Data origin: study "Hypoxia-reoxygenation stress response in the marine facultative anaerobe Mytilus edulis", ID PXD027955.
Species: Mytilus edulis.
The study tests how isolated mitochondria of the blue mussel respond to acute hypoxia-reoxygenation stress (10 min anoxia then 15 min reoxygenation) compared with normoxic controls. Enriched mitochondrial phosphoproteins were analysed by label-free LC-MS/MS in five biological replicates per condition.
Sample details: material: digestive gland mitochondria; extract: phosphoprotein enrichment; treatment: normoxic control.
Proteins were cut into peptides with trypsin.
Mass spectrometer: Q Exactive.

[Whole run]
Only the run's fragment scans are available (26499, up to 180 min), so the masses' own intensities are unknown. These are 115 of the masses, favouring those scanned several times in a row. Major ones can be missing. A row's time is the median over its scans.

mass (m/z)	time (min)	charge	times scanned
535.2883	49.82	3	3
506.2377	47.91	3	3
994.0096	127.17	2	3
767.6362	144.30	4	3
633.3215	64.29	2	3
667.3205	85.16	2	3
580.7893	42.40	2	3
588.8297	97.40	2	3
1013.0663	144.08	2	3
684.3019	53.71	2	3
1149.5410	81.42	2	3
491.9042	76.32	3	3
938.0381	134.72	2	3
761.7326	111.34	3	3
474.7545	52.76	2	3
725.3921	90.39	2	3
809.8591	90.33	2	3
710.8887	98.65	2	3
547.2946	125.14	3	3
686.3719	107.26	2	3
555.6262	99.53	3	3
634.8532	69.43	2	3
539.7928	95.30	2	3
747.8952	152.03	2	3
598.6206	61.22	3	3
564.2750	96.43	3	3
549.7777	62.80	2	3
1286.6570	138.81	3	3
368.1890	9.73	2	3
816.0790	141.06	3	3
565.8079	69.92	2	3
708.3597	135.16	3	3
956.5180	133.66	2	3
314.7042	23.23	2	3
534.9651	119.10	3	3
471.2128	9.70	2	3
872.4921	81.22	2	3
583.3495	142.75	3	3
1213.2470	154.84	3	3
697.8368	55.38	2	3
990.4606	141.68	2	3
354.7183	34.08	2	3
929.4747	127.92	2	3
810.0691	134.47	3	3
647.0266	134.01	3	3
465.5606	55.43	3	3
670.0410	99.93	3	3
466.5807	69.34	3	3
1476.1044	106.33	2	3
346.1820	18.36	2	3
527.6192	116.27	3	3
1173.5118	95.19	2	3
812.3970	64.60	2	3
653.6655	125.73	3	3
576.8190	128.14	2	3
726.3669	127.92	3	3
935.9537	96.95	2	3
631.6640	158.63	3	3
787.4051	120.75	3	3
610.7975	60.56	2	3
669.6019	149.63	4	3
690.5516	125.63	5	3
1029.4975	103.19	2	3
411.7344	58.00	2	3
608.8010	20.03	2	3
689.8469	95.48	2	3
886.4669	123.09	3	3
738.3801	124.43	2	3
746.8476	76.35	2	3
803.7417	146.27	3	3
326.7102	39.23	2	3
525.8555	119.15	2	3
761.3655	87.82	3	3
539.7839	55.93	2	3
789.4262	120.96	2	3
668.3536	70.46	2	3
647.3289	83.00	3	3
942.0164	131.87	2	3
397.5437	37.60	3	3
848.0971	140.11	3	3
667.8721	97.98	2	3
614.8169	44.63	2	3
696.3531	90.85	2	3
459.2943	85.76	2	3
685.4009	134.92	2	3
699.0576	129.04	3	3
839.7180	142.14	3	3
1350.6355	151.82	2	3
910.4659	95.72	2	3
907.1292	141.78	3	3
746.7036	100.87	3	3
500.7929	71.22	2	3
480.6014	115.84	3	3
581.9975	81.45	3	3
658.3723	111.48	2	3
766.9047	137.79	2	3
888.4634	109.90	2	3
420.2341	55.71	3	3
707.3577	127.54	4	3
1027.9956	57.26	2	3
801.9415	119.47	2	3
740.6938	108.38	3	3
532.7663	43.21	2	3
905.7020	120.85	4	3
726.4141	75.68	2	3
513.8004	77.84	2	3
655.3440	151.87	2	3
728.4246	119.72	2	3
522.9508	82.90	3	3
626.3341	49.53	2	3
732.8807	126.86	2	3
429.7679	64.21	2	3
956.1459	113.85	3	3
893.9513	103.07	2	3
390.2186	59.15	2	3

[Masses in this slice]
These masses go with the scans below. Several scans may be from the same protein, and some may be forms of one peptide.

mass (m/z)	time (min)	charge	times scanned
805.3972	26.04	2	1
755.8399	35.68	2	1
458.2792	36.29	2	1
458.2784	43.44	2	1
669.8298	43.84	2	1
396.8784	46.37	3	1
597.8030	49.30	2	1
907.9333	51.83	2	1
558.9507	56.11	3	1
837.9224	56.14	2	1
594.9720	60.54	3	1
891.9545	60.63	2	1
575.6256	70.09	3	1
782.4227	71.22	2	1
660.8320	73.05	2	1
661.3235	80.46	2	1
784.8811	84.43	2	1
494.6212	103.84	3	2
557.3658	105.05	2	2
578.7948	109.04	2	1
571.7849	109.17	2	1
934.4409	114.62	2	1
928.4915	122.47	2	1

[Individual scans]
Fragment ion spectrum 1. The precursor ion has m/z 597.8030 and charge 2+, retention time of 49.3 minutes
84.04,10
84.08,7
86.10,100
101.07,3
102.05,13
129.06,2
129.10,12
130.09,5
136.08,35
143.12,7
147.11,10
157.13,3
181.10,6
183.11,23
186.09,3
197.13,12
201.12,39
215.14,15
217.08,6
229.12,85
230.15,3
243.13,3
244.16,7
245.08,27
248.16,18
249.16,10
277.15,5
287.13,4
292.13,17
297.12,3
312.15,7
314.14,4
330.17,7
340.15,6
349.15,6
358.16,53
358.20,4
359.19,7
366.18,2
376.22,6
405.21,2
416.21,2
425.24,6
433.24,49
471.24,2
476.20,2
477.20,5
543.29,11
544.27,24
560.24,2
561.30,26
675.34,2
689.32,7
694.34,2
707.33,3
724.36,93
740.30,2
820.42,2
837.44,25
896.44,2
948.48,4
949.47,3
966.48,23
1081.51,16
Proposed sequence: LDEIYQGQTK (high, 99%)
Source protein: RP-L5e (MEDL_49987, A0A8S3U208)
Peak annotations: immonium E-H2O = 84.04, immonium K-NH3 = 84.08, immonium L/I = 86.10, immonium Q = 101.07, immonium E = 102.05, y1-H2O = 129.10, y1-NH3 = 130.09, immonium Y = 136.08, y1 = 147.11, internal QG = 186.09, a2 = 201.12, internal EI-CO = 215.14, internal DE-CO = 217.08, b2 = 229.12, y2-H2O = 230.15, internal EI = 243.13, internal DE = 245.08, y2 = 248.16, internal IY-CO = 249.16, internal IY = 277.15, internal GQT = 287.13, internal YQ = 292.13, internal QGQ = 314.14, a3 = 330.17, b3-H2O = 340.15, internal YQG = 349.15, b3 = 358.16, y3-H2O = 358.20, y3-NH3 = 359.19, y3 = 376.22, internal IYQ = 405.21, y4-NH3 = 416.21, y4 = 433.24, b4 = 471.24, internal YQGQ = 477.20, y5-H2O = 543.29, y5-NH3 = 544.27, y5 = 561.30, y6-NH3 = 707.33, y6 = 724.36, y7-NH3 = 820.42, y7 = 837.44, y8-H2O = 948.48, y8-NH3 = 949.47, y8 = 966.48, y9 = 1081.51

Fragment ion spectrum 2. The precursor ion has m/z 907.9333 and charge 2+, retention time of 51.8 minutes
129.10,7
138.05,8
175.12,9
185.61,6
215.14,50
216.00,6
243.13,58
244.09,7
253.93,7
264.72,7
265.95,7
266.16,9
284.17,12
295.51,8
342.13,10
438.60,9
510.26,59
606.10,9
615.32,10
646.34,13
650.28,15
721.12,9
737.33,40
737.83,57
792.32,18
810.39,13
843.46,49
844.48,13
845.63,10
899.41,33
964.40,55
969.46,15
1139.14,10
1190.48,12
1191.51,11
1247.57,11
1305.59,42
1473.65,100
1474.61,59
Proposed sequence: ELVPEDYSTRDPEHK (fairly high, 90%)
Source protein: Cyclin-Y,Cyclin-Y-like protein 1,Cyclin-Y-like protein 1-B,Cyclin-Y-like protein 2,Cyclin-Y-like protein 1-A,Putative cyclin-Y-like protein 3 (MEDL_48737, A0A8S3TRR8)
Peak annotations: y1-H2O = 129.10, a2 = 215.14, b2 = 243.13, y2-H2O = 266.16, y2 = 284.17, internal PED = 342.13, y4 = 510.26, y12++ = 737.33, y12++ isotope = 737.83, prec-NH3++ = 899.41, y8 = 969.46, y10 = 1247.57, b11 = 1305.59, y12 = 1473.65

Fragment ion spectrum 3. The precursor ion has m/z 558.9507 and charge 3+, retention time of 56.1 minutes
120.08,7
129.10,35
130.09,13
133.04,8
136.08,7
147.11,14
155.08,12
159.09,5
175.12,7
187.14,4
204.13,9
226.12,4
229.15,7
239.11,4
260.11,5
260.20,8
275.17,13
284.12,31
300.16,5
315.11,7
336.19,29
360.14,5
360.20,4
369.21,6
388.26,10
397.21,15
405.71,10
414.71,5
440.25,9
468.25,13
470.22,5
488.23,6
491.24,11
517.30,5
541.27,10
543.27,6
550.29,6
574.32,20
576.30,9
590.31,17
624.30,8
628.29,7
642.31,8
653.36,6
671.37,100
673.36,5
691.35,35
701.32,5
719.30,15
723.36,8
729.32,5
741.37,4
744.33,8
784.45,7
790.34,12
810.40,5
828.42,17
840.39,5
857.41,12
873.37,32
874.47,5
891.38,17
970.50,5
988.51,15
Proposed sequence: KTEEAC[Carbamidomethyl]ATLPGELAGK (high, 99%)
Source protein: E2.7.3.3 (MEDL_17600, A0A8S3R8F7)
Peak annotations: y1-H2O = 129.10, y1-NH3 = 130.09, immonium C(cam) = 133.04, y1 = 147.11, internal PG = 155.08, y2 = 204.13, y3 = 275.17, internal PGE = 284.12, internal GEL = 300.16, y7++ = 336.19, internal TLPG = 369.21, y4 = 388.26, internal LPGE = 397.21, internal PGELA = 468.25, b4-H2O = 470.22, b4 = 488.23, y5 = 517.30, b5-H2O = 541.27, y6 = 574.32, y7-H2O = 653.36, y7 = 671.37, b6 = 719.30, y8 = 784.45, b7 = 790.34, b8-H2O = 873.37, b8 = 891.38

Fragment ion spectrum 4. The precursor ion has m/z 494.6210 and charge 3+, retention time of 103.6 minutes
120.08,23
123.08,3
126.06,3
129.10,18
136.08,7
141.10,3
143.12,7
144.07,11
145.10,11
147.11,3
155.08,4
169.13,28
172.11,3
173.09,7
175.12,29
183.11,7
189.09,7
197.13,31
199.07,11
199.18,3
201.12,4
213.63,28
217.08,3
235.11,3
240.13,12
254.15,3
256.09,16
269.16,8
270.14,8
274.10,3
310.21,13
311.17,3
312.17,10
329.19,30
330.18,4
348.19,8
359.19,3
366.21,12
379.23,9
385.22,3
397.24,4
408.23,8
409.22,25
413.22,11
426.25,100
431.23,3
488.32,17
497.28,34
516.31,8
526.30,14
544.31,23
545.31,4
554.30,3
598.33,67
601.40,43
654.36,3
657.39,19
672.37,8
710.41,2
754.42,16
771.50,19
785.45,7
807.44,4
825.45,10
Proposed sequence: PVISFIAGVTAPPGR (high, 99%)
Source protein: Succinate--CoA ligase [ADP/GDP-forming] subunit alpha, mitochondrial (MEDL_16659, A0A8S3R089)
Peak annotations: immonium F = 120.08, internal TA-CO = 145.10, internal PG = 155.08, a2 = 169.13, internal TA = 173.09, y1 = 175.12, internal IS-H2O = 183.11, b2 = 197.13, internal IS = 201.12, y4++ = 213.63, internal SF = 235.11, internal TAP = 270.14, b3 = 310.21, y3-NH3 = 312.17, y3 = 329.19, internal ISF-H2O = 330.18, internal ISF = 348.19, b4-H2O = 379.23, b4 = 397.24, y4-H2O = 408.23, y4-NH3 = 409.22, y4 = 426.25, y5 = 497.28, a5 = 516.31, b5-H2O = 526.30, b5 = 544.31, y6 = 598.33, b6 = 657.39, y8 = 754.42, b8 = 785.45, y9-H2O = 807.44

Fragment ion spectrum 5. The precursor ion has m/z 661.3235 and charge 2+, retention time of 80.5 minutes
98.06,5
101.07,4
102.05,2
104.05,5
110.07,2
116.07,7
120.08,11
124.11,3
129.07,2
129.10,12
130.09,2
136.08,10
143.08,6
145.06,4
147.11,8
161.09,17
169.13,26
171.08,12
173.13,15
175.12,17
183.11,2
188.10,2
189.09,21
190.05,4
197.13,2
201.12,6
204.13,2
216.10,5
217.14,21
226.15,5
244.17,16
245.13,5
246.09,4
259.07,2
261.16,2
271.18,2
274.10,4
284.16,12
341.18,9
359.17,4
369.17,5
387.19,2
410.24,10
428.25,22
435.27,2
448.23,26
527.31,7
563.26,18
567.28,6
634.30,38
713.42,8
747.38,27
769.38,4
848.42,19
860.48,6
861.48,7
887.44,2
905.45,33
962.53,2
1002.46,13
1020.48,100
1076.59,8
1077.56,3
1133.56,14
Proposed sequence: TSLN[Deamidated]GTLADC[Carbamidomethyl]IR (high, 99%)
Source protein: E2.7.3.3 (MEDL_17600, A0A8S3R8F7)
Peak annotations: a2 = 161.09, b2-H2O = 171.08, internal SL-CO = 173.13, y1 = 175.12, internal SL-H2O = 183.11, b2 = 189.09, internal SL = 201.12, y2-NH3 = 271.18, internal N[Deamidated]GT = 274.10, b3-H2O = 284.16, internal LN[Deamidated]GT = 387.19, y3 = 448.23, y4 = 563.26, y10++ = 567.28, y5 = 634.30, y6 = 747.38, y7 = 848.42, y8-H2O = 887.44, y8 = 905.45, y9-H2O = 1002.46, y9 = 1020.48, y10 = 1133.56

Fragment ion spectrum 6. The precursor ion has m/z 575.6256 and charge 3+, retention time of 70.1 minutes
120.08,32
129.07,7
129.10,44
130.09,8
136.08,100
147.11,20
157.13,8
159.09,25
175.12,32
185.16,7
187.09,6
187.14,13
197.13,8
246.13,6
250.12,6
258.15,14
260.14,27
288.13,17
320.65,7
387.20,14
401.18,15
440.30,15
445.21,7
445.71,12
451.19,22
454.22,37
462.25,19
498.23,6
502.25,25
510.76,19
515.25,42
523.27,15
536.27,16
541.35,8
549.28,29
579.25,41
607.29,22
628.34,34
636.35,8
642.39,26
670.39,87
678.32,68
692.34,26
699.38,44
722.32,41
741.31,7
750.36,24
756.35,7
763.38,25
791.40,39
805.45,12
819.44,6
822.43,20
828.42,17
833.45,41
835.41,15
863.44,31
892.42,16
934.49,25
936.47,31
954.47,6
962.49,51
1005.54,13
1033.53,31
Proposed sequence: RLGLTEYEAIQEM[Oxidation]R (high, 99%)
Source protein: E2.7.3.3 (MEDL_17600, A0A8S3R8F7)
Peak annotations: immonium Y = 136.08, y1 = 175.12, y2-CH4SO = 258.15, y3-CH4SO = 387.20, b4 = 440.30, y3 = 451.19, y4-CH4SO = 515.25, b5 = 541.35, y4 = 579.25, y5-CH4SO = 628.34, a6 = 642.39, b6 = 670.39, y5 = 692.34, y6-CH4SO = 699.38, y6 = 763.38, y7-CH4SO = 828.42, b7 = 833.45, y7 = 892.42, a8 = 934.49, b8 = 962.49, a9 = 1005.54, b9 = 1033.53

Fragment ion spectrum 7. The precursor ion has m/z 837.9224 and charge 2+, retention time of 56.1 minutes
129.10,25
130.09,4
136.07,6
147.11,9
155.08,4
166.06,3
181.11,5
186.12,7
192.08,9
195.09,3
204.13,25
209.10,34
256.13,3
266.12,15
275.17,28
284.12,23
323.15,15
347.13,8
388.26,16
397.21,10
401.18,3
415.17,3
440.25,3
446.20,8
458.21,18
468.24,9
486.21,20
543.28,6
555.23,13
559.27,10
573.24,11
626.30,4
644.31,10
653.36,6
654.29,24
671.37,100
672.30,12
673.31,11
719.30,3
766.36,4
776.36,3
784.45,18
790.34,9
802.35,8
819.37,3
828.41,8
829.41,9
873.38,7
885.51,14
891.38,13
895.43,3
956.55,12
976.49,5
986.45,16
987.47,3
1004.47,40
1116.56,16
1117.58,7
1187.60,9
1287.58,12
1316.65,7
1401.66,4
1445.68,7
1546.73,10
The same neutral mass as scan 3, at another charge and at about the same time. Shared peaks include that scan's b7, b8, y1, y2, y3, y4, y7 and y8.
Proposed sequence: KTEEAC[Carbamidomethyl]ATLPGELAGK (high, 99%)
Source protein: E2.7.3.3 (MEDL_17600, A0A8S3R8F7)
Peak annotations: y1-H2O = 129.10, y1-NH3 = 130.09, y1 = 147.11, internal PG = 155.08, y2-H2O = 186.12, y2 = 204.13, y3 = 275.17, internal PGE = 284.12, y4 = 388.26, internal LPGE = 397.21, b8++ = 446.20, internal PGELA = 468.24, b5 = 559.27, b12++ = 644.31, y7-H2O = 653.36, y7 = 671.37, b6 = 719.30, y8 = 784.45, b7 = 790.34, prec-NH3++ = 829.41, b8-H2O = 873.38, y9 = 885.51, b8 = 891.38, y10 = 956.55, b9-H2O = 986.45, b9 = 1004.47, y11 = 1116.56, y12 = 1187.60, b12 = 1287.58, y13 = 1316.65, y14 = 1445.68, y15 = 1546.73

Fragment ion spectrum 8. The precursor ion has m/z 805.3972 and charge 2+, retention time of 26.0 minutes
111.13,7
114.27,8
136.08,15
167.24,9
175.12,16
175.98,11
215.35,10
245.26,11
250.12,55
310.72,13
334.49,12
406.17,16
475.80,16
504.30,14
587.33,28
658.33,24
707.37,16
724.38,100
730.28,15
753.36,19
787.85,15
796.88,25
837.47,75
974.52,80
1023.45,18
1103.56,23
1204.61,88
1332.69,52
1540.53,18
Proposed sequence: NYQTEHLHNNALR (high, 99%)
Source protein: Cyclin-Y,Cyclin-Y-like protein 1,Cyclin-Y-like protein 1-B,Cyclin-Y-like protein 2,Cyclin-Y-like protein 1-A,Putative cyclin-Y-like protein 3 (MEDL_48737, A0A8S3TRR8)
Peak annotations: immonium Y = 136.08, y1 = 175.12, a2 = 250.12, b3 = 406.17, y5 = 587.33, y11-NH3++ = 658.33, y6-NH3 = 707.37, y6 = 724.38, prec-NH3++ = 796.88, y7 = 837.47, y8 = 974.52, b8 = 1023.45, y9 = 1103.56, y10 = 1204.61, y11 = 1332.69

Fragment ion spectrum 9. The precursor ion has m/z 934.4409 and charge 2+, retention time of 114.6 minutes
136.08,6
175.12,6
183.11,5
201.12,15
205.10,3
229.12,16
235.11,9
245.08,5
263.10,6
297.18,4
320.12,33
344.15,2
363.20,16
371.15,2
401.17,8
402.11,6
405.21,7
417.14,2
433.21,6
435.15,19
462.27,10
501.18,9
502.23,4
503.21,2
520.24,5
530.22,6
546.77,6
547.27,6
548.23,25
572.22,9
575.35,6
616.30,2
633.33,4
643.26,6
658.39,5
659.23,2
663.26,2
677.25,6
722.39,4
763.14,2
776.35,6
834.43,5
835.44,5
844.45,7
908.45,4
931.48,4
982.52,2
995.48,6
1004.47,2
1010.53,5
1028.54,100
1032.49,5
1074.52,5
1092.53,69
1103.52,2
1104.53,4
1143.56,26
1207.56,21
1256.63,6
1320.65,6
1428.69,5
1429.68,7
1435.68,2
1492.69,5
Proposed sequence: LDFGDIDPSGEM[Oxidation]IVSTR (high, 99%)
Source protein: E2.7.3.3 (MEDL_17600, A0A8S3R8F7)
Peak annotations: y1 = 175.12, a2 = 201.12, b2 = 229.12, internal DFG = 320.12, internal DID = 344.15, y3 = 363.20, internal PSGE = 371.15, internal GDID = 401.17, a4 = 405.21, b4 = 433.21, internal DFGD = 435.15, y4 = 462.27, a5 = 520.24, b5-H2O = 530.22, y10++ = 546.77, y10++ isotope = 547.27, b5 = 548.23, y5 = 575.35, y6-CH4SO = 658.39, y6 = 722.39, b7 = 776.35, y8-CH4SO = 844.45, y8 = 908.45, y9-CH4SO = 931.48, y9 = 995.48, y10-CH4SO = 1028.54, y10-H2O = 1074.52, y10 = 1092.53, y11-CH4SO = 1143.56, y11 = 1207.56, y12 = 1320.65, y14-CH4SO = 1428.69, y13 = 1435.68, y14 = 1492.69

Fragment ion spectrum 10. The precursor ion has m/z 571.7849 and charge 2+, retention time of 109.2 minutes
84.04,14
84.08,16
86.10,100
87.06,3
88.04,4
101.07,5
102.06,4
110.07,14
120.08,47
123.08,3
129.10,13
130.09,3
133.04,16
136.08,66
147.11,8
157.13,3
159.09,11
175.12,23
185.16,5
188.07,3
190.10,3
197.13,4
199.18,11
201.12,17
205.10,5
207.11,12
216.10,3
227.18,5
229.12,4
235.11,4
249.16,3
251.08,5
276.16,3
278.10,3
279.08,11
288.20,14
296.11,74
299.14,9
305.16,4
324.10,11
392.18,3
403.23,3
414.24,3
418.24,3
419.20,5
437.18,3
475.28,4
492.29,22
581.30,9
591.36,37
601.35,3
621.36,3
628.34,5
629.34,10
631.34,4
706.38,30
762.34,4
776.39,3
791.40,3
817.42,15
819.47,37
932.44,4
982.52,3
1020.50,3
Proposed sequence: C[Carbamidomethyl]YLDVGLFR (high, 99%)
Source protein: RP-L5e (MEDL_49987, A0A8S3U208)
Peak annotations: immonium L/I = 86.10, immonium D = 88.04, immonium F = 120.08, a1 = 133.04, immonium Y = 136.08, y1 = 175.12, internal LD-CO = 201.12, internal LD = 229.12, a2 = 296.11, y2-NH3 = 305.16, b2 = 324.10, internal YLD = 392.18, y3-NH3 = 418.24, b3 = 437.18, y4 = 492.29, y5 = 591.36, y6 = 706.38, y7 = 819.47, y8 = 982.52

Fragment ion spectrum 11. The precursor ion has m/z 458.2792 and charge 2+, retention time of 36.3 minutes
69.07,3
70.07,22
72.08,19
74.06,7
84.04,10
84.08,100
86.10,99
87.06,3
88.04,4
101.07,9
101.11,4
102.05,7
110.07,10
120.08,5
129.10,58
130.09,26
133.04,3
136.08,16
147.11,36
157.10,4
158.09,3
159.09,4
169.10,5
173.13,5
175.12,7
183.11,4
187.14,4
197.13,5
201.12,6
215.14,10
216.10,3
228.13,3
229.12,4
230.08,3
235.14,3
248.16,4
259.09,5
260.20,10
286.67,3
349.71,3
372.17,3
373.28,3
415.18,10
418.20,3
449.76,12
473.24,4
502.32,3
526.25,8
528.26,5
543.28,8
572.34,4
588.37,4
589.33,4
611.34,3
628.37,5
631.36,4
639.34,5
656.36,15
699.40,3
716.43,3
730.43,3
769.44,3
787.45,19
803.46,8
Proposed sequence: KGVEEIIK (high, 99%)
Source protein: E2.7.3.3 (MEDL_17600, A0A8S3R8F7)
Peak annotations: immonium V = 72.08, immonium E-H2O = 84.04, immonium K-NH3 = 84.08, immonium L/I = 86.10, a1 = 101.11, immonium E = 102.05, y1-H2O = 129.10, y1-NH3 = 130.09, y1 = 147.11, internal GV = 157.10, b2-NH3 = 169.10, internal VE-CO = 201.12, internal VE = 229.12, internal EE = 259.09, y2 = 260.20, internal EEI = 372.17, y3 = 373.28, internal GVEE = 415.18, prec-NH3++ = 449.76, y4 = 502.32, b5-NH3 = 526.25, b5 = 543.28, a6 = 628.37, y5 = 631.36, b6-NH3 = 639.34, b6 = 656.36, y6 = 730.43, b7 = 769.44, y7 = 787.45

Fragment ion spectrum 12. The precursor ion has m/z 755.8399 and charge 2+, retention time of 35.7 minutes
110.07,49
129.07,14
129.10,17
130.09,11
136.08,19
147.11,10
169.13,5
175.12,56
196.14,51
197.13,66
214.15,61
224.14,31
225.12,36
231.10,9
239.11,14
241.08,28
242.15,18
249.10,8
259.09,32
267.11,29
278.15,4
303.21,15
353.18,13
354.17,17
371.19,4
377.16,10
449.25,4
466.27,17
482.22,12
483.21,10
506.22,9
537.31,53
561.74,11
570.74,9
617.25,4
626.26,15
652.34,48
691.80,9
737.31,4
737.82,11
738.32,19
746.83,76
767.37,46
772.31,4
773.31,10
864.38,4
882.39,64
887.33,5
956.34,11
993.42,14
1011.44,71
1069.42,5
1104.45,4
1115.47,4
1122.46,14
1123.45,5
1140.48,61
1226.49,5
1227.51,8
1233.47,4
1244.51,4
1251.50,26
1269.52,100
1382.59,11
Proposed sequence: QLEEEDDDAYKR (high, 99%)
Source protein: RP-L5e (MEDL_49987, A0A8S3U208)
Peak annotations: immonium Y = 136.08, y1 = 175.12, a2 = 214.15, b2-H2O = 224.14, b2-NH3 = 225.12, internal EE-CO = 231.10, internal EE-H2O = 241.08, b2 = 242.15, internal EE = 259.09, y2 = 303.21, b3-H2O = 353.18, b3-NH3 = 354.17, b3 = 371.19, y3-NH3 = 449.25, y3 = 466.27, b4-H2O = 482.22, b4-NH3 = 483.21, y8++ = 506.22, y4 = 537.31, y9-H2O++ = 561.74, y9++ = 570.74, y10-H2O++ = 626.26, y5 = 652.34, y11++ = 691.80, prec-H2O++ = 746.83, y6 = 767.37, y7-H2O = 864.38, y7 = 882.39, b8-H2O = 956.34, y8-H2O = 993.42, y8 = 1011.44, y9-H2O = 1122.46, y9-NH3 = 1123.45, y9 = 1140.48, y10-H2O = 1251.50, y10 = 1269.52, y11 = 1382.59

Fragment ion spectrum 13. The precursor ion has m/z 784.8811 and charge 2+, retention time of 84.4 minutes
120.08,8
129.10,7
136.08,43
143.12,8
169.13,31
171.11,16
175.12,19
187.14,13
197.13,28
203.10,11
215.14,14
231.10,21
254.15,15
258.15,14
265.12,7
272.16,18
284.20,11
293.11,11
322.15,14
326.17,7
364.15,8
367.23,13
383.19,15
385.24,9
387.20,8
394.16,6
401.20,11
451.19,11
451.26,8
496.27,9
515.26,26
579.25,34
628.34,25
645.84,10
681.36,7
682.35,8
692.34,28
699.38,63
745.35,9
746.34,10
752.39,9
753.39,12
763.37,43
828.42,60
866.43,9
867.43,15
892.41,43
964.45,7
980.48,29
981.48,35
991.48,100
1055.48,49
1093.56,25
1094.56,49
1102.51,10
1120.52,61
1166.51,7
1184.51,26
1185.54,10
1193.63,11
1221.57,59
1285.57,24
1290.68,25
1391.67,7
Relative to scan 6, this peptide measures about 156.11 Da lighter. The peaks in common include scan 6's y1, y3, y4, y5, y6 and y7. Shifted by that mass: that scan's b4 to 284.20 (b3 here), b5 to 385.24 (b4 here).
Proposed sequence: LGLTEYEAIQEM[Oxidation]R (high, 99%)
Source protein: E2.7.3.3 (MEDL_17600, A0A8S3R8F7)
Peak annotations: immonium Y = 136.08, a2 = 143.12, b2 = 171.11, y1 = 175.12, internal GLT-H2O = 254.15, y2-CH4SO = 258.15, internal GLT = 272.16, b3 = 284.20, y2 = 322.15, internal YEA = 364.15, b4-H2O = 367.23, b4 = 385.24, y3-CH4SO = 387.20, internal TEY = 394.16, internal GLTE = 401.20, y3 = 451.19, b5-H2O = 496.27, y4-CH4SO = 515.26, y4 = 579.25, y5-CH4SO = 628.34, y5 = 692.34, y6-CH4SO = 699.38, y6-NH3 = 746.34, y6 = 763.37, y7-CH4SO = 828.42, y7 = 892.41, y8-CH4SO = 991.48, y8 = 1055.48, y9-CH4SO = 1120.52, y9-H2O = 1166.51, y9 = 1184.51, y10-CH4SO = 1221.57, y10 = 1285.57, y12-CH4SO = 1391.67
Probably co-isolated: GGYPVLNNATEIYR/2 at m/z 783.90, with y5 = 681.36, y6 = 752.39, y7 = 866.43, y8 = 980.48, y9 = 1093.56

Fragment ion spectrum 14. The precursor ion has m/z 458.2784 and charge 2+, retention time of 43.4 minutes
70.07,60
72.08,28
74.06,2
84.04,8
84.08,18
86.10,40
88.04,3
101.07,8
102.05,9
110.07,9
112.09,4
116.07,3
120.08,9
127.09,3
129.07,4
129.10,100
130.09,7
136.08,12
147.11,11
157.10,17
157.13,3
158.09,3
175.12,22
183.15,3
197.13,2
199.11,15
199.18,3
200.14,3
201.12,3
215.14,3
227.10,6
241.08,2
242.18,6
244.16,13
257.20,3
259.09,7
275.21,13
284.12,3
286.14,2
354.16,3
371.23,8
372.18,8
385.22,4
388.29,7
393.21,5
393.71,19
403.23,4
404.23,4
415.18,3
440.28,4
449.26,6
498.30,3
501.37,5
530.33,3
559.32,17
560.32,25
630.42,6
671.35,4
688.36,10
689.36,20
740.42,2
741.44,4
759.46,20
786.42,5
Proposed sequence: GVEEIIKK (high, 99%)
Source protein: E2.7.3.3 (MEDL_17600, A0A8S3R8F7)
Peak annotations: immonium V = 72.08, immonium E-H2O = 84.04, immonium K-NH3 = 84.08, immonium L/I = 86.10, immonium E = 102.05, a2 = 129.10, y1-NH3 = 130.09, y1 = 147.11, b2 = 157.10, internal EE-H2O = 241.08, internal IK = 242.18, y2-H2O = 257.20, internal EE = 259.09, y2 = 275.21, b3 = 286.14, internal EEI-H2O = 354.16, y6-H2O++ = 371.23, internal EEI = 372.18, y3 = 388.29, b4 = 415.18, y4 = 501.37, y5 = 630.42, y6-H2O = 741.44, y6 = 759.46

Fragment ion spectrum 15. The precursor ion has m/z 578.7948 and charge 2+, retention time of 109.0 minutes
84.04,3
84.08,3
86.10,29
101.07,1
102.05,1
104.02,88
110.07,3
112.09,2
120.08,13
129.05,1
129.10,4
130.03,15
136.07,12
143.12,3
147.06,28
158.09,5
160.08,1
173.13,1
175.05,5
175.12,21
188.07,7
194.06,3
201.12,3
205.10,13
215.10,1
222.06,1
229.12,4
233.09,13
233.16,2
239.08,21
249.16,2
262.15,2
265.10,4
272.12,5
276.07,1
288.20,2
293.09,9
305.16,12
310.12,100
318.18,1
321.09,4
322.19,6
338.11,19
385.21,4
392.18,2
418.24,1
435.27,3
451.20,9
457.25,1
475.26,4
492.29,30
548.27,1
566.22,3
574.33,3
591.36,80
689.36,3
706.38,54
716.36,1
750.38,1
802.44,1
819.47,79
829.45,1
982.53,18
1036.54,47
Against scan 10, the neutral mass is about 14.02 Da heavier. Recurring here: that scan's y1, y4, y5, y6, y7 and y8. Moved by the same mass: scan 10's b2 to 338.11, b3 to 451.20.
Proposed sequence: C[Propionamide]YLDVGLFR (fairly high, 90%)
Source protein: RP-L5e (MEDL_49987, A0A8S3U208)
Peak annotations: immonium L/I = 86.10, immonium R-NH3 = 112.09, immonium F = 120.08, immonium Y = 136.07, a1 = 147.06, y1-NH3 = 158.09, y1 = 175.12, internal LD-CO = 201.12, internal DV = 215.10, internal LD = 229.12, internal DVG = 272.12, y2-NH3 = 305.16, a2 = 310.12, internal GLF = 318.18, y2 = 322.19, b2 = 338.11, internal LDVG = 385.21, internal YLD = 392.18, y3-NH3 = 418.24, y3 = 435.27, b3 = 451.20, y4-NH3 = 475.26, y4 = 492.29, b4 = 566.22, y5-NH3 = 574.33, y5 = 591.36, y6-NH3 = 689.36, y6 = 706.38, y7-NH3 = 802.44, y7 = 819.47, y8 = 982.53

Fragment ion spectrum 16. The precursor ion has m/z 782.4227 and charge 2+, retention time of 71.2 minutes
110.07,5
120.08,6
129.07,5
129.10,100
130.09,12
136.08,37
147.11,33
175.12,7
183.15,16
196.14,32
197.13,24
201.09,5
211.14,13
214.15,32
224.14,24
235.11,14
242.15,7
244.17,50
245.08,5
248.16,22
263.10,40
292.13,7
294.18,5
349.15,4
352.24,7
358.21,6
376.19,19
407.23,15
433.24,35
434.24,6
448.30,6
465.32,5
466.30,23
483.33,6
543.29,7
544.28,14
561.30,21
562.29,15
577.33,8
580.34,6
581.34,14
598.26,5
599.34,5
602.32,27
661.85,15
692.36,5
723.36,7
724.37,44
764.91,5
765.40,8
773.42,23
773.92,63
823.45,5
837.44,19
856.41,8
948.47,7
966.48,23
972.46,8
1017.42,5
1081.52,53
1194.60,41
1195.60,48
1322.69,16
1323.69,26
Against scan 1, the neutral mass is about 369.24 Da heavier. The peaks in common include scan 1's y1, y2, y4, y5, y6, y7 and y9.
Proposed sequence: QLKLDEIYQGQTK (high, 99%)
Source protein: RP-L5e (MEDL_49987, A0A8S3U208)
Peak annotations: y1-H2O = 129.10, y1-NH3 = 130.09, immonium Y = 136.08, y1 = 147.11, a2 = 214.15, b2-H2O = 224.14, b2 = 242.15, internal DE = 245.08, y2 = 248.16, internal YQ = 292.13, b3-H2O = 352.24, y3-H2O = 358.21, y4 = 433.24, b4-H2O = 465.32, b4-NH3 = 466.30, b4 = 483.33, y5-H2O = 543.29, y5-NH3 = 544.28, y5 = 561.30, b5-H2O = 580.34, y11++ = 661.85, y6 = 724.37, prec-H2O++ = 773.42, b7-NH3 = 823.45, y7 = 837.44, y8-H2O = 948.47, y9 = 1081.52, y10 = 1194.60, y10 isotope = 1195.60, y11 = 1322.69

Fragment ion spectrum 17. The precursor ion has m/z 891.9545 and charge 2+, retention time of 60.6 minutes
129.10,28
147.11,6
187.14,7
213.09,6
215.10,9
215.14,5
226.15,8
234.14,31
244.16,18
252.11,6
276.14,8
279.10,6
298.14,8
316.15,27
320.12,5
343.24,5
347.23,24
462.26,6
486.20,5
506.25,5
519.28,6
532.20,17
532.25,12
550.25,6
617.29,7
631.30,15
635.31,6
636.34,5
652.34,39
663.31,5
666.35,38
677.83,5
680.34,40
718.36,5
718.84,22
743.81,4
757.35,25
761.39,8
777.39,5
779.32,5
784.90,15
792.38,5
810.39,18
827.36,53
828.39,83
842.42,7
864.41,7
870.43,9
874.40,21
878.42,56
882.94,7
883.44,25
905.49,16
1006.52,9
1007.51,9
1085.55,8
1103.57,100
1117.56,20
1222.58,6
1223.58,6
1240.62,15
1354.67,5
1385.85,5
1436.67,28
Proposed sequence: VDTINHPKPDFGDISK (high, 99%)
Source protein: E2.7.3.3 (MEDL_17600, A0A8S3R8F7)
Peak annotations: y1-H2O = 129.10, y1 = 147.11, internal TI-CO = 187.14, internal PD = 213.09, b2 = 215.10, internal TI = 215.14, internal PK = 226.15, y2 = 234.14, internal NH = 252.11, b3-H2O = 298.14, b3 = 316.15, internal DFG = 320.12, y3 = 347.23, y4 = 462.26, y5 = 519.28, internal PDFGD = 532.20, a6 = 652.34, b6-NH3 = 663.31, y6 = 666.35, y12++ = 677.83, b6 = 680.34, b13++ = 718.84, b7 = 777.39, y14++ = 784.90, b15-NH3++ = 810.39, y15++ = 842.42, y8 = 878.42, prec-H2O++ = 882.94, prec-NH3++ = 883.44, b8 = 905.49, y9 = 1006.52, y10-H2O = 1085.55, y10 = 1103.57, b10 = 1117.56, y11 = 1240.62, y12 = 1354.67, b13 = 1436.67

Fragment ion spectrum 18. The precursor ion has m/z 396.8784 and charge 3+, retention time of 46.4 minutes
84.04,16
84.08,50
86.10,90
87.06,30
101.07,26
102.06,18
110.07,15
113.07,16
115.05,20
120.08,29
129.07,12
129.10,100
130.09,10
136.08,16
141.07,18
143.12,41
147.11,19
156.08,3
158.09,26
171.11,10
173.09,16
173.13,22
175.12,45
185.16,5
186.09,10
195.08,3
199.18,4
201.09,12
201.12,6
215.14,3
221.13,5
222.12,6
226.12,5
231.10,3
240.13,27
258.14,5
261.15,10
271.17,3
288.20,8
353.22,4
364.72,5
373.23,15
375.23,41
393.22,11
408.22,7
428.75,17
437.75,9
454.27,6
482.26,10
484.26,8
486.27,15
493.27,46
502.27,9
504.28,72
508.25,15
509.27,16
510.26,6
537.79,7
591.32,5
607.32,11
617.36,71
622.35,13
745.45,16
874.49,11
Proposed sequence: GGAEEKIESLR (high, 99%)
Source protein: Succinate--CoA ligase [ADP/GDP-forming] subunit alpha, mitochondrial (MEDL_16659, A0A8S3R089)
Peak annotations: immonium E-H2O = 84.04, immonium K-NH3 = 84.08, immonium L/I = 86.10, a2 = 87.06, internal GA-CO = 101.07, immonium E = 102.06, b2 = 115.05, internal GA = 129.07, a3 = 158.09, internal AE-CO = 173.09, internal SL-CO = 173.13, y1 = 175.12, b3 = 186.09, internal AE = 201.09, internal SL = 201.12, internal EK-H2O = 240.13, internal EK = 258.14, y2-NH3 = 271.17, y2 = 288.20, y6-NH3++ = 364.72, y6++ = 373.23, y3 = 375.23, y7-H2O++ = 428.75, y7++ = 437.75, y4-H2O = 486.27, y8-H2O++ = 493.27, y8++ = 502.27, y4 = 504.28, y9++ = 537.79, y5 = 617.36, y6 = 745.45, y7 = 874.49

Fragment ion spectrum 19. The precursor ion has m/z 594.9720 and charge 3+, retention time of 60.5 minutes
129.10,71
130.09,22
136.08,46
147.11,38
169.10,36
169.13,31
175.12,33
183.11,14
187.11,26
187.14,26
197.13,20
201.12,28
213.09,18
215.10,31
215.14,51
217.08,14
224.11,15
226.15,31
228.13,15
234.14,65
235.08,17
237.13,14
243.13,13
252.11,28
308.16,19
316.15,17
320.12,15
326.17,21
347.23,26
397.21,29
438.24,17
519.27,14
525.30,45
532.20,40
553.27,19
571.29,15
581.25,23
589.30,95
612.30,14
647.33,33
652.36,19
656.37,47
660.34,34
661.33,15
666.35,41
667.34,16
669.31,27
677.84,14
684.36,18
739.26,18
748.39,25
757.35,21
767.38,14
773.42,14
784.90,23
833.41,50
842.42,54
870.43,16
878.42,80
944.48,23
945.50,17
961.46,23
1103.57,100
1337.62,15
Same neutral mass as scan 17, in a different charge state and at about the same time. Shared peaks include scan 17's y3, y5, y6, y8, y10, y12++, y14++ and y15++.
Proposed sequence: VDTINHPKPDFGDISK (high, 99%)
Source protein: E2.7.3.3 (MEDL_17600, A0A8S3R8F7)
Peak annotations: y1-H2O = 129.10, y1-NH3 = 130.09, y1 = 147.11, internal IS-H2O = 183.11, a2 = 187.11, internal TI-CO = 187.14, internal TI-H2O = 197.13, internal IS = 201.12, internal PD = 213.09, b2 = 215.10, internal TI = 215.14, internal DT = 217.08, internal NH-CO = 224.11, internal PK = 226.15, internal IN = 228.13, y2 = 234.14, internal NH = 252.11, b3 = 316.15, internal DFG = 320.12, y3 = 347.23, y5 = 519.27, internal PDFGD = 532.20, prec-NH3+++ = 589.30, y11-NH3++ = 612.30, b12++ = 661.33, y6 = 666.35, y12-NH3++ = 669.31, y12++ = 677.84, y14++ = 784.90, y15-H2O++ = 833.41, y15++ = 842.42, y8 = 878.42, y10 = 1103.57

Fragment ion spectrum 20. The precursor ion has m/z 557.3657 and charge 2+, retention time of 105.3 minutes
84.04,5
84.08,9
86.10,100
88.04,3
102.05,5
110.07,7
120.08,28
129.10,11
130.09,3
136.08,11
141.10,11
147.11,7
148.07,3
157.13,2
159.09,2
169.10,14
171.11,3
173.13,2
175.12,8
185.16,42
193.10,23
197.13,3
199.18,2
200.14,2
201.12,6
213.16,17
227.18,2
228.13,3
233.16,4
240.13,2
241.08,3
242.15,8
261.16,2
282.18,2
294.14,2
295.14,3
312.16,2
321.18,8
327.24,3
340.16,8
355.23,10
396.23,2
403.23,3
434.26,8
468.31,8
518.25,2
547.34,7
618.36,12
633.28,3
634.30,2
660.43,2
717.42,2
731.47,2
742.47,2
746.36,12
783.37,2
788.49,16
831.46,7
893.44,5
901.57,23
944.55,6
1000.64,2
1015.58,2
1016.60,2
Proposed sequence: IVLGAILLSSK (high, 99%)
Source protein: Cyclin-Y,Cyclin-Y-like protein 1,Cyclin-Y-like protein 1-B,Cyclin-Y-like protein 2,Cyclin-Y-like protein 1-A,Putative cyclin-Y-like protein 3 (MEDL_48737, A0A8S3TRR8)
Peak annotations: immonium K-NH3 = 84.08, immonium L/I = 86.10, y1-H2O = 129.10, y1-NH3 = 130.09, y1 = 147.11, internal LG = 171.11, internal LS-CO = 173.13, a2 = 185.16, internal IL-CO = 199.18, internal LS = 201.12, b2 = 213.16, internal IL = 227.18, internal LGA = 242.15, y3 = 321.18, internal LGAI = 355.23, y4 = 434.26, y5 = 547.34, y6 = 660.43, y7 = 731.47, y8 = 788.49, y9 = 901.57, y10 = 1000.64

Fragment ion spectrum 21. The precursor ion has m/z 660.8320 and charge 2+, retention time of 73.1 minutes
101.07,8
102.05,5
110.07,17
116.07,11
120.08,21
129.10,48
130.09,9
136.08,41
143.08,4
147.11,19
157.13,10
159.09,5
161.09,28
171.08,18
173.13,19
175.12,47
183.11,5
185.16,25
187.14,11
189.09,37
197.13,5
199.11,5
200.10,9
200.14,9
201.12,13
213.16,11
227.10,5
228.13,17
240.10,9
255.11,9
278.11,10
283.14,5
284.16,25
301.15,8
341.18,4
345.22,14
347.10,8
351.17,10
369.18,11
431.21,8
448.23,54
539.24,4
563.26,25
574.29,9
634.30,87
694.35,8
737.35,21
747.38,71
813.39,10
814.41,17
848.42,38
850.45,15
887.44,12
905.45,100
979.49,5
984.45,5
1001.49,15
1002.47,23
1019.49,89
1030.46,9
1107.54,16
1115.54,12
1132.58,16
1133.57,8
Against scan 5, this peptide measures about 0.98 Da lighter. The peaks in common include scan 5's b2, y1, y3, y4, y5, y6, y7 and y8. Moved by the same mass: that scan's y9 to 1019.49, y10 to 1132.58.
Proposed sequence: TSLNGTLADC[Carbamidomethyl]IR (high, 99%)
Source protein: E2.7.3.3 (MEDL_17600, A0A8S3R8F7)
Peak annotations: a2 = 161.09, b2-H2O = 171.08, internal SL-CO = 173.13, y1 = 175.12, internal SL-H2O = 183.11, b2 = 189.09, internal LN-CO = 200.14, internal SL = 201.12, internal LN = 228.13, b3-H2O = 284.16, internal ADC[Carbamidomethyl] = 347.10, y3-NH3 = 431.21, y3 = 448.23, y4 = 563.26, y5 = 634.30, y6 = 747.38, y7 = 848.42, y8-H2O = 887.44, y8 = 905.45, y9-H2O = 1001.49, y9-NH3 = 1002.47, y9 = 1019.49, y10-NH3 = 1115.54, y10 = 1132.58

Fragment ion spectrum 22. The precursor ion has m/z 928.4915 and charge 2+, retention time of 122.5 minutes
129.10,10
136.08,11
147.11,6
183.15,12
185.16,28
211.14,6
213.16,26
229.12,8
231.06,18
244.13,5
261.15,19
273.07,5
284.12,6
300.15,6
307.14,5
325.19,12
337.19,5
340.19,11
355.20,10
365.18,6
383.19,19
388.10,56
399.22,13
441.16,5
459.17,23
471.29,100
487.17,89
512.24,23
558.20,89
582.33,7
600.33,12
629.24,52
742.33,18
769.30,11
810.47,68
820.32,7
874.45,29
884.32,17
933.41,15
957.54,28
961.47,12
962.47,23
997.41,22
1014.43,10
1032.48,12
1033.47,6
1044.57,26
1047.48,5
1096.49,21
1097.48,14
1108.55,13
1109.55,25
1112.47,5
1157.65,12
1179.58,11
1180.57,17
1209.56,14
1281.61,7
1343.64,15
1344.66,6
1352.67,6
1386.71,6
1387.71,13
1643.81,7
Proposed sequence: VLADANDLSFPLEPLNK (high, 99%)
Source protein: Cyclin-Y,Cyclin-Y-like protein 1,Cyclin-Y-like protein 1-B,Cyclin-Y-like protein 2,Cyclin-Y-like protein 1-A,Putative cyclin-Y-like protein 3 (MEDL_48737, A0A8S3TRR8)
Peak annotations: y1-H2O = 129.10, y1 = 147.11, a2 = 185.16, b2 = 213.16, y2-NH3 = 244.13, y2 = 261.15, internal LAD = 300.15, internal PLN = 325.19, internal PLE = 340.19, b4 = 399.22, y4 = 471.29, y5-H2O = 582.33, y5 = 600.33, y7 = 810.47, y8 = 957.54, y9 = 1044.57, y10 = 1157.65, y15 = 1643.81

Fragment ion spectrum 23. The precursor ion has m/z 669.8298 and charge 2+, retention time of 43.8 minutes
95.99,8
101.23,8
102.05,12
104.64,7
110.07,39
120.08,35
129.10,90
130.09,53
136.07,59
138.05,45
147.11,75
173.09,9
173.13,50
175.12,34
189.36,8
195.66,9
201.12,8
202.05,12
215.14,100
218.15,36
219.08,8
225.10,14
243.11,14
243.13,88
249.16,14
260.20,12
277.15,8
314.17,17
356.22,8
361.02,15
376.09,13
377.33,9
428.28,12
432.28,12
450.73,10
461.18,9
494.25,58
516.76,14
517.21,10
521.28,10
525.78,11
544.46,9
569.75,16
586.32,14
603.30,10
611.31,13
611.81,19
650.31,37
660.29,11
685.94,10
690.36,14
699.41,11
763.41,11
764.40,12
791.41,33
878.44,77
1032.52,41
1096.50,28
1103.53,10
Proposed sequence: LEAM[Oxidation]STEETLAK (high, 99%)
Source protein: Cyclin-Y,Cyclin-Y-like protein 1,Cyclin-Y-like protein 1-B,Cyclin-Y-like protein 2,Cyclin-Y-like protein 1-A,Putative cyclin-Y-like protein 3 (MEDL_48737, A0A8S3TRR8)
Peak annotations: immonium E = 102.05, y1-H2O = 129.10, y1-NH3 = 130.09, y1 = 147.11, y2-NH3 = 201.12, a2 = 215.14, y2 = 218.15, b2 = 243.13, b3 = 314.17, y4 = 432.28, y6 = 690.36, y7 = 791.41, y8 = 878.44, y10-CH4SO = 1032.52, y10 = 1096.50

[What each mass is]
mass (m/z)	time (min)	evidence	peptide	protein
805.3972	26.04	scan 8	NYQTEHLHNNALR	Cyclin-Y,Cyclin-Y-like protein 1,Cyclin-Y-like protein 1-B,Cyclin-Y-like protein 2,Cyclin-Y-like protein 1-A,Putative cyclin-Y-like protein 3 (A0A8S3TRR8)
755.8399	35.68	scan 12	QLEEEDDDAYKR	RP-L5e (A0A8S3U208)
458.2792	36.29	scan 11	KGVEEIIK	E2.7.3.3 (A0A8S3R8F7)
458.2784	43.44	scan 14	GVEEIIKK	E2.7.3.3 (A0A8S3R8F7)
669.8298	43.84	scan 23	LEAM[Oxidation]STEETLAK	Cyclin-Y,Cyclin-Y-like protein 1,Cyclin-Y-like protein 1-B,Cyclin-Y-like protein 2,Cyclin-Y-like protein 1-A,Putative cyclin-Y-like protein 3 (A0A8S3TRR8)
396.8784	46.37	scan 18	GGAEEKIESLR	Succinate--CoA ligase [ADP/GDP-forming] subunit alpha, mitochondrial (A0A8S3R089)
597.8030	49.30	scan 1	LDEIYQGQTK	RP-L5e (A0A8S3U208)
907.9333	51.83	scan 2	ELVPEDYSTRDPEHK	Cyclin-Y,Cyclin-Y-like protein 1,Cyclin-Y-like protein 1-B,Cyclin-Y-like protein 2,Cyclin-Y-like protein 1-A,Putative cyclin-Y-like protein 3 (A0A8S3TRR8)
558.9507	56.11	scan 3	KTEEAC[Carbamidomethyl]ATLPGELAGK	E2.7.3.3 (A0A8S3R8F7)
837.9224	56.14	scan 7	KTEEAC[Carbamidomethyl]ATLPGELAGK	E2.7.3.3 (A0A8S3R8F7)
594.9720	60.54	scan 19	VDTINHPKPDFGDISK	E2.7.3.3 (A0A8S3R8F7)
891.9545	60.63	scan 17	VDTINHPKPDFGDISK	E2.7.3.3 (A0A8S3R8F7)
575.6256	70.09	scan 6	RLGLTEYEAIQEM[Oxidation]R	E2.7.3.3 (A0A8S3R8F7)
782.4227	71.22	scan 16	QLKLDEIYQGQTK	RP-L5e (A0A8S3U208)
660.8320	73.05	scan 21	TSLNGTLADC[Carbamidomethyl]IR	E2.7.3.3 (A0A8S3R8F7)
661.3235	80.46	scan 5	TSLN[Deamidated]GTLADC[Carbamidomethyl]IR	E2.7.3.3 (A0A8S3R8F7)
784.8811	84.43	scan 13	LGLTEYEAIQEM[Oxidation]R	E2.7.3.3 (A0A8S3R8F7)
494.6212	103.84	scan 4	PVISFIAGVTAPPGR	Succinate--CoA ligase [ADP/GDP-forming] subunit alpha, mitochondrial (A0A8S3R089)
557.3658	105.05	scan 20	IVLGAILLSSK	Cyclin-Y,Cyclin-Y-like protein 1,Cyclin-Y-like protein 1-B,Cyclin-Y-like protein 2,Cyclin-Y-like protein 1-A,Putative cyclin-Y-like protein 3 (A0A8S3TRR8)
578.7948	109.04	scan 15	C[Propionamide]YLDVGLFR	RP-L5e (A0A8S3U208)
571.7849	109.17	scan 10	C[Carbamidomethyl]YLDVGLFR	RP-L5e (A0A8S3U208)
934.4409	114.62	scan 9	LDFGDIDPSGEM[Oxidation]IVSTR	E2.7.3.3 (A0A8S3R8F7)
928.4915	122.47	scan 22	VLADANDLSFPLEPLNK	Cyclin-Y,Cyclin-Y-like protein 1,Cyclin-Y-like protein 1-B,Cyclin-Y-like protein 2,Cyclin-Y-like protein 1-A,Putative cyclin-Y-like protein 3 (A0A8S3TRR8)

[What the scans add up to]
- Scans 1, 10, 12, 15 and 16: 4 peptides of RP-L5e (MEDL_49987, A0A8S3U208). These scans cover residues 16-28, 48-56 and 112-123 of its 339 residues.
- Scans 2, 8, 20, 22 and 23: 5 peptides of Cyclin-Y,Cyclin-Y-like protein 1,Cyclin-Y-like protein 1-B,Cyclin-Y-like protein 2,Cyclin-Y-like protein 1-A,Putative cyclin-Y-like protein 3 (MEDL_48737, A0A8S3TRR8). These scans cover residues 106-118, 175-189, 235-245, 300-316 and 322-333 of its 360 residues.
- Scans 3, 5, 6, 7, 9, 11, 13, 14, 17, 19 and 21: 8 peptides of E2.7.3.3 (MEDL_17600, A0A8S3R8F7). These scans cover residues 41-52, 89-121, 148-163 and 326-348 of its 352 residues.
- Scans 4 and 18: 2 peptides of Succinate--CoA ligase [ADP/GDP-forming] subunit alpha, mitochondrial (MEDL_16659, A0A8S3R089). These scans cover residues 261-275 and 289-299 of its 325 residues.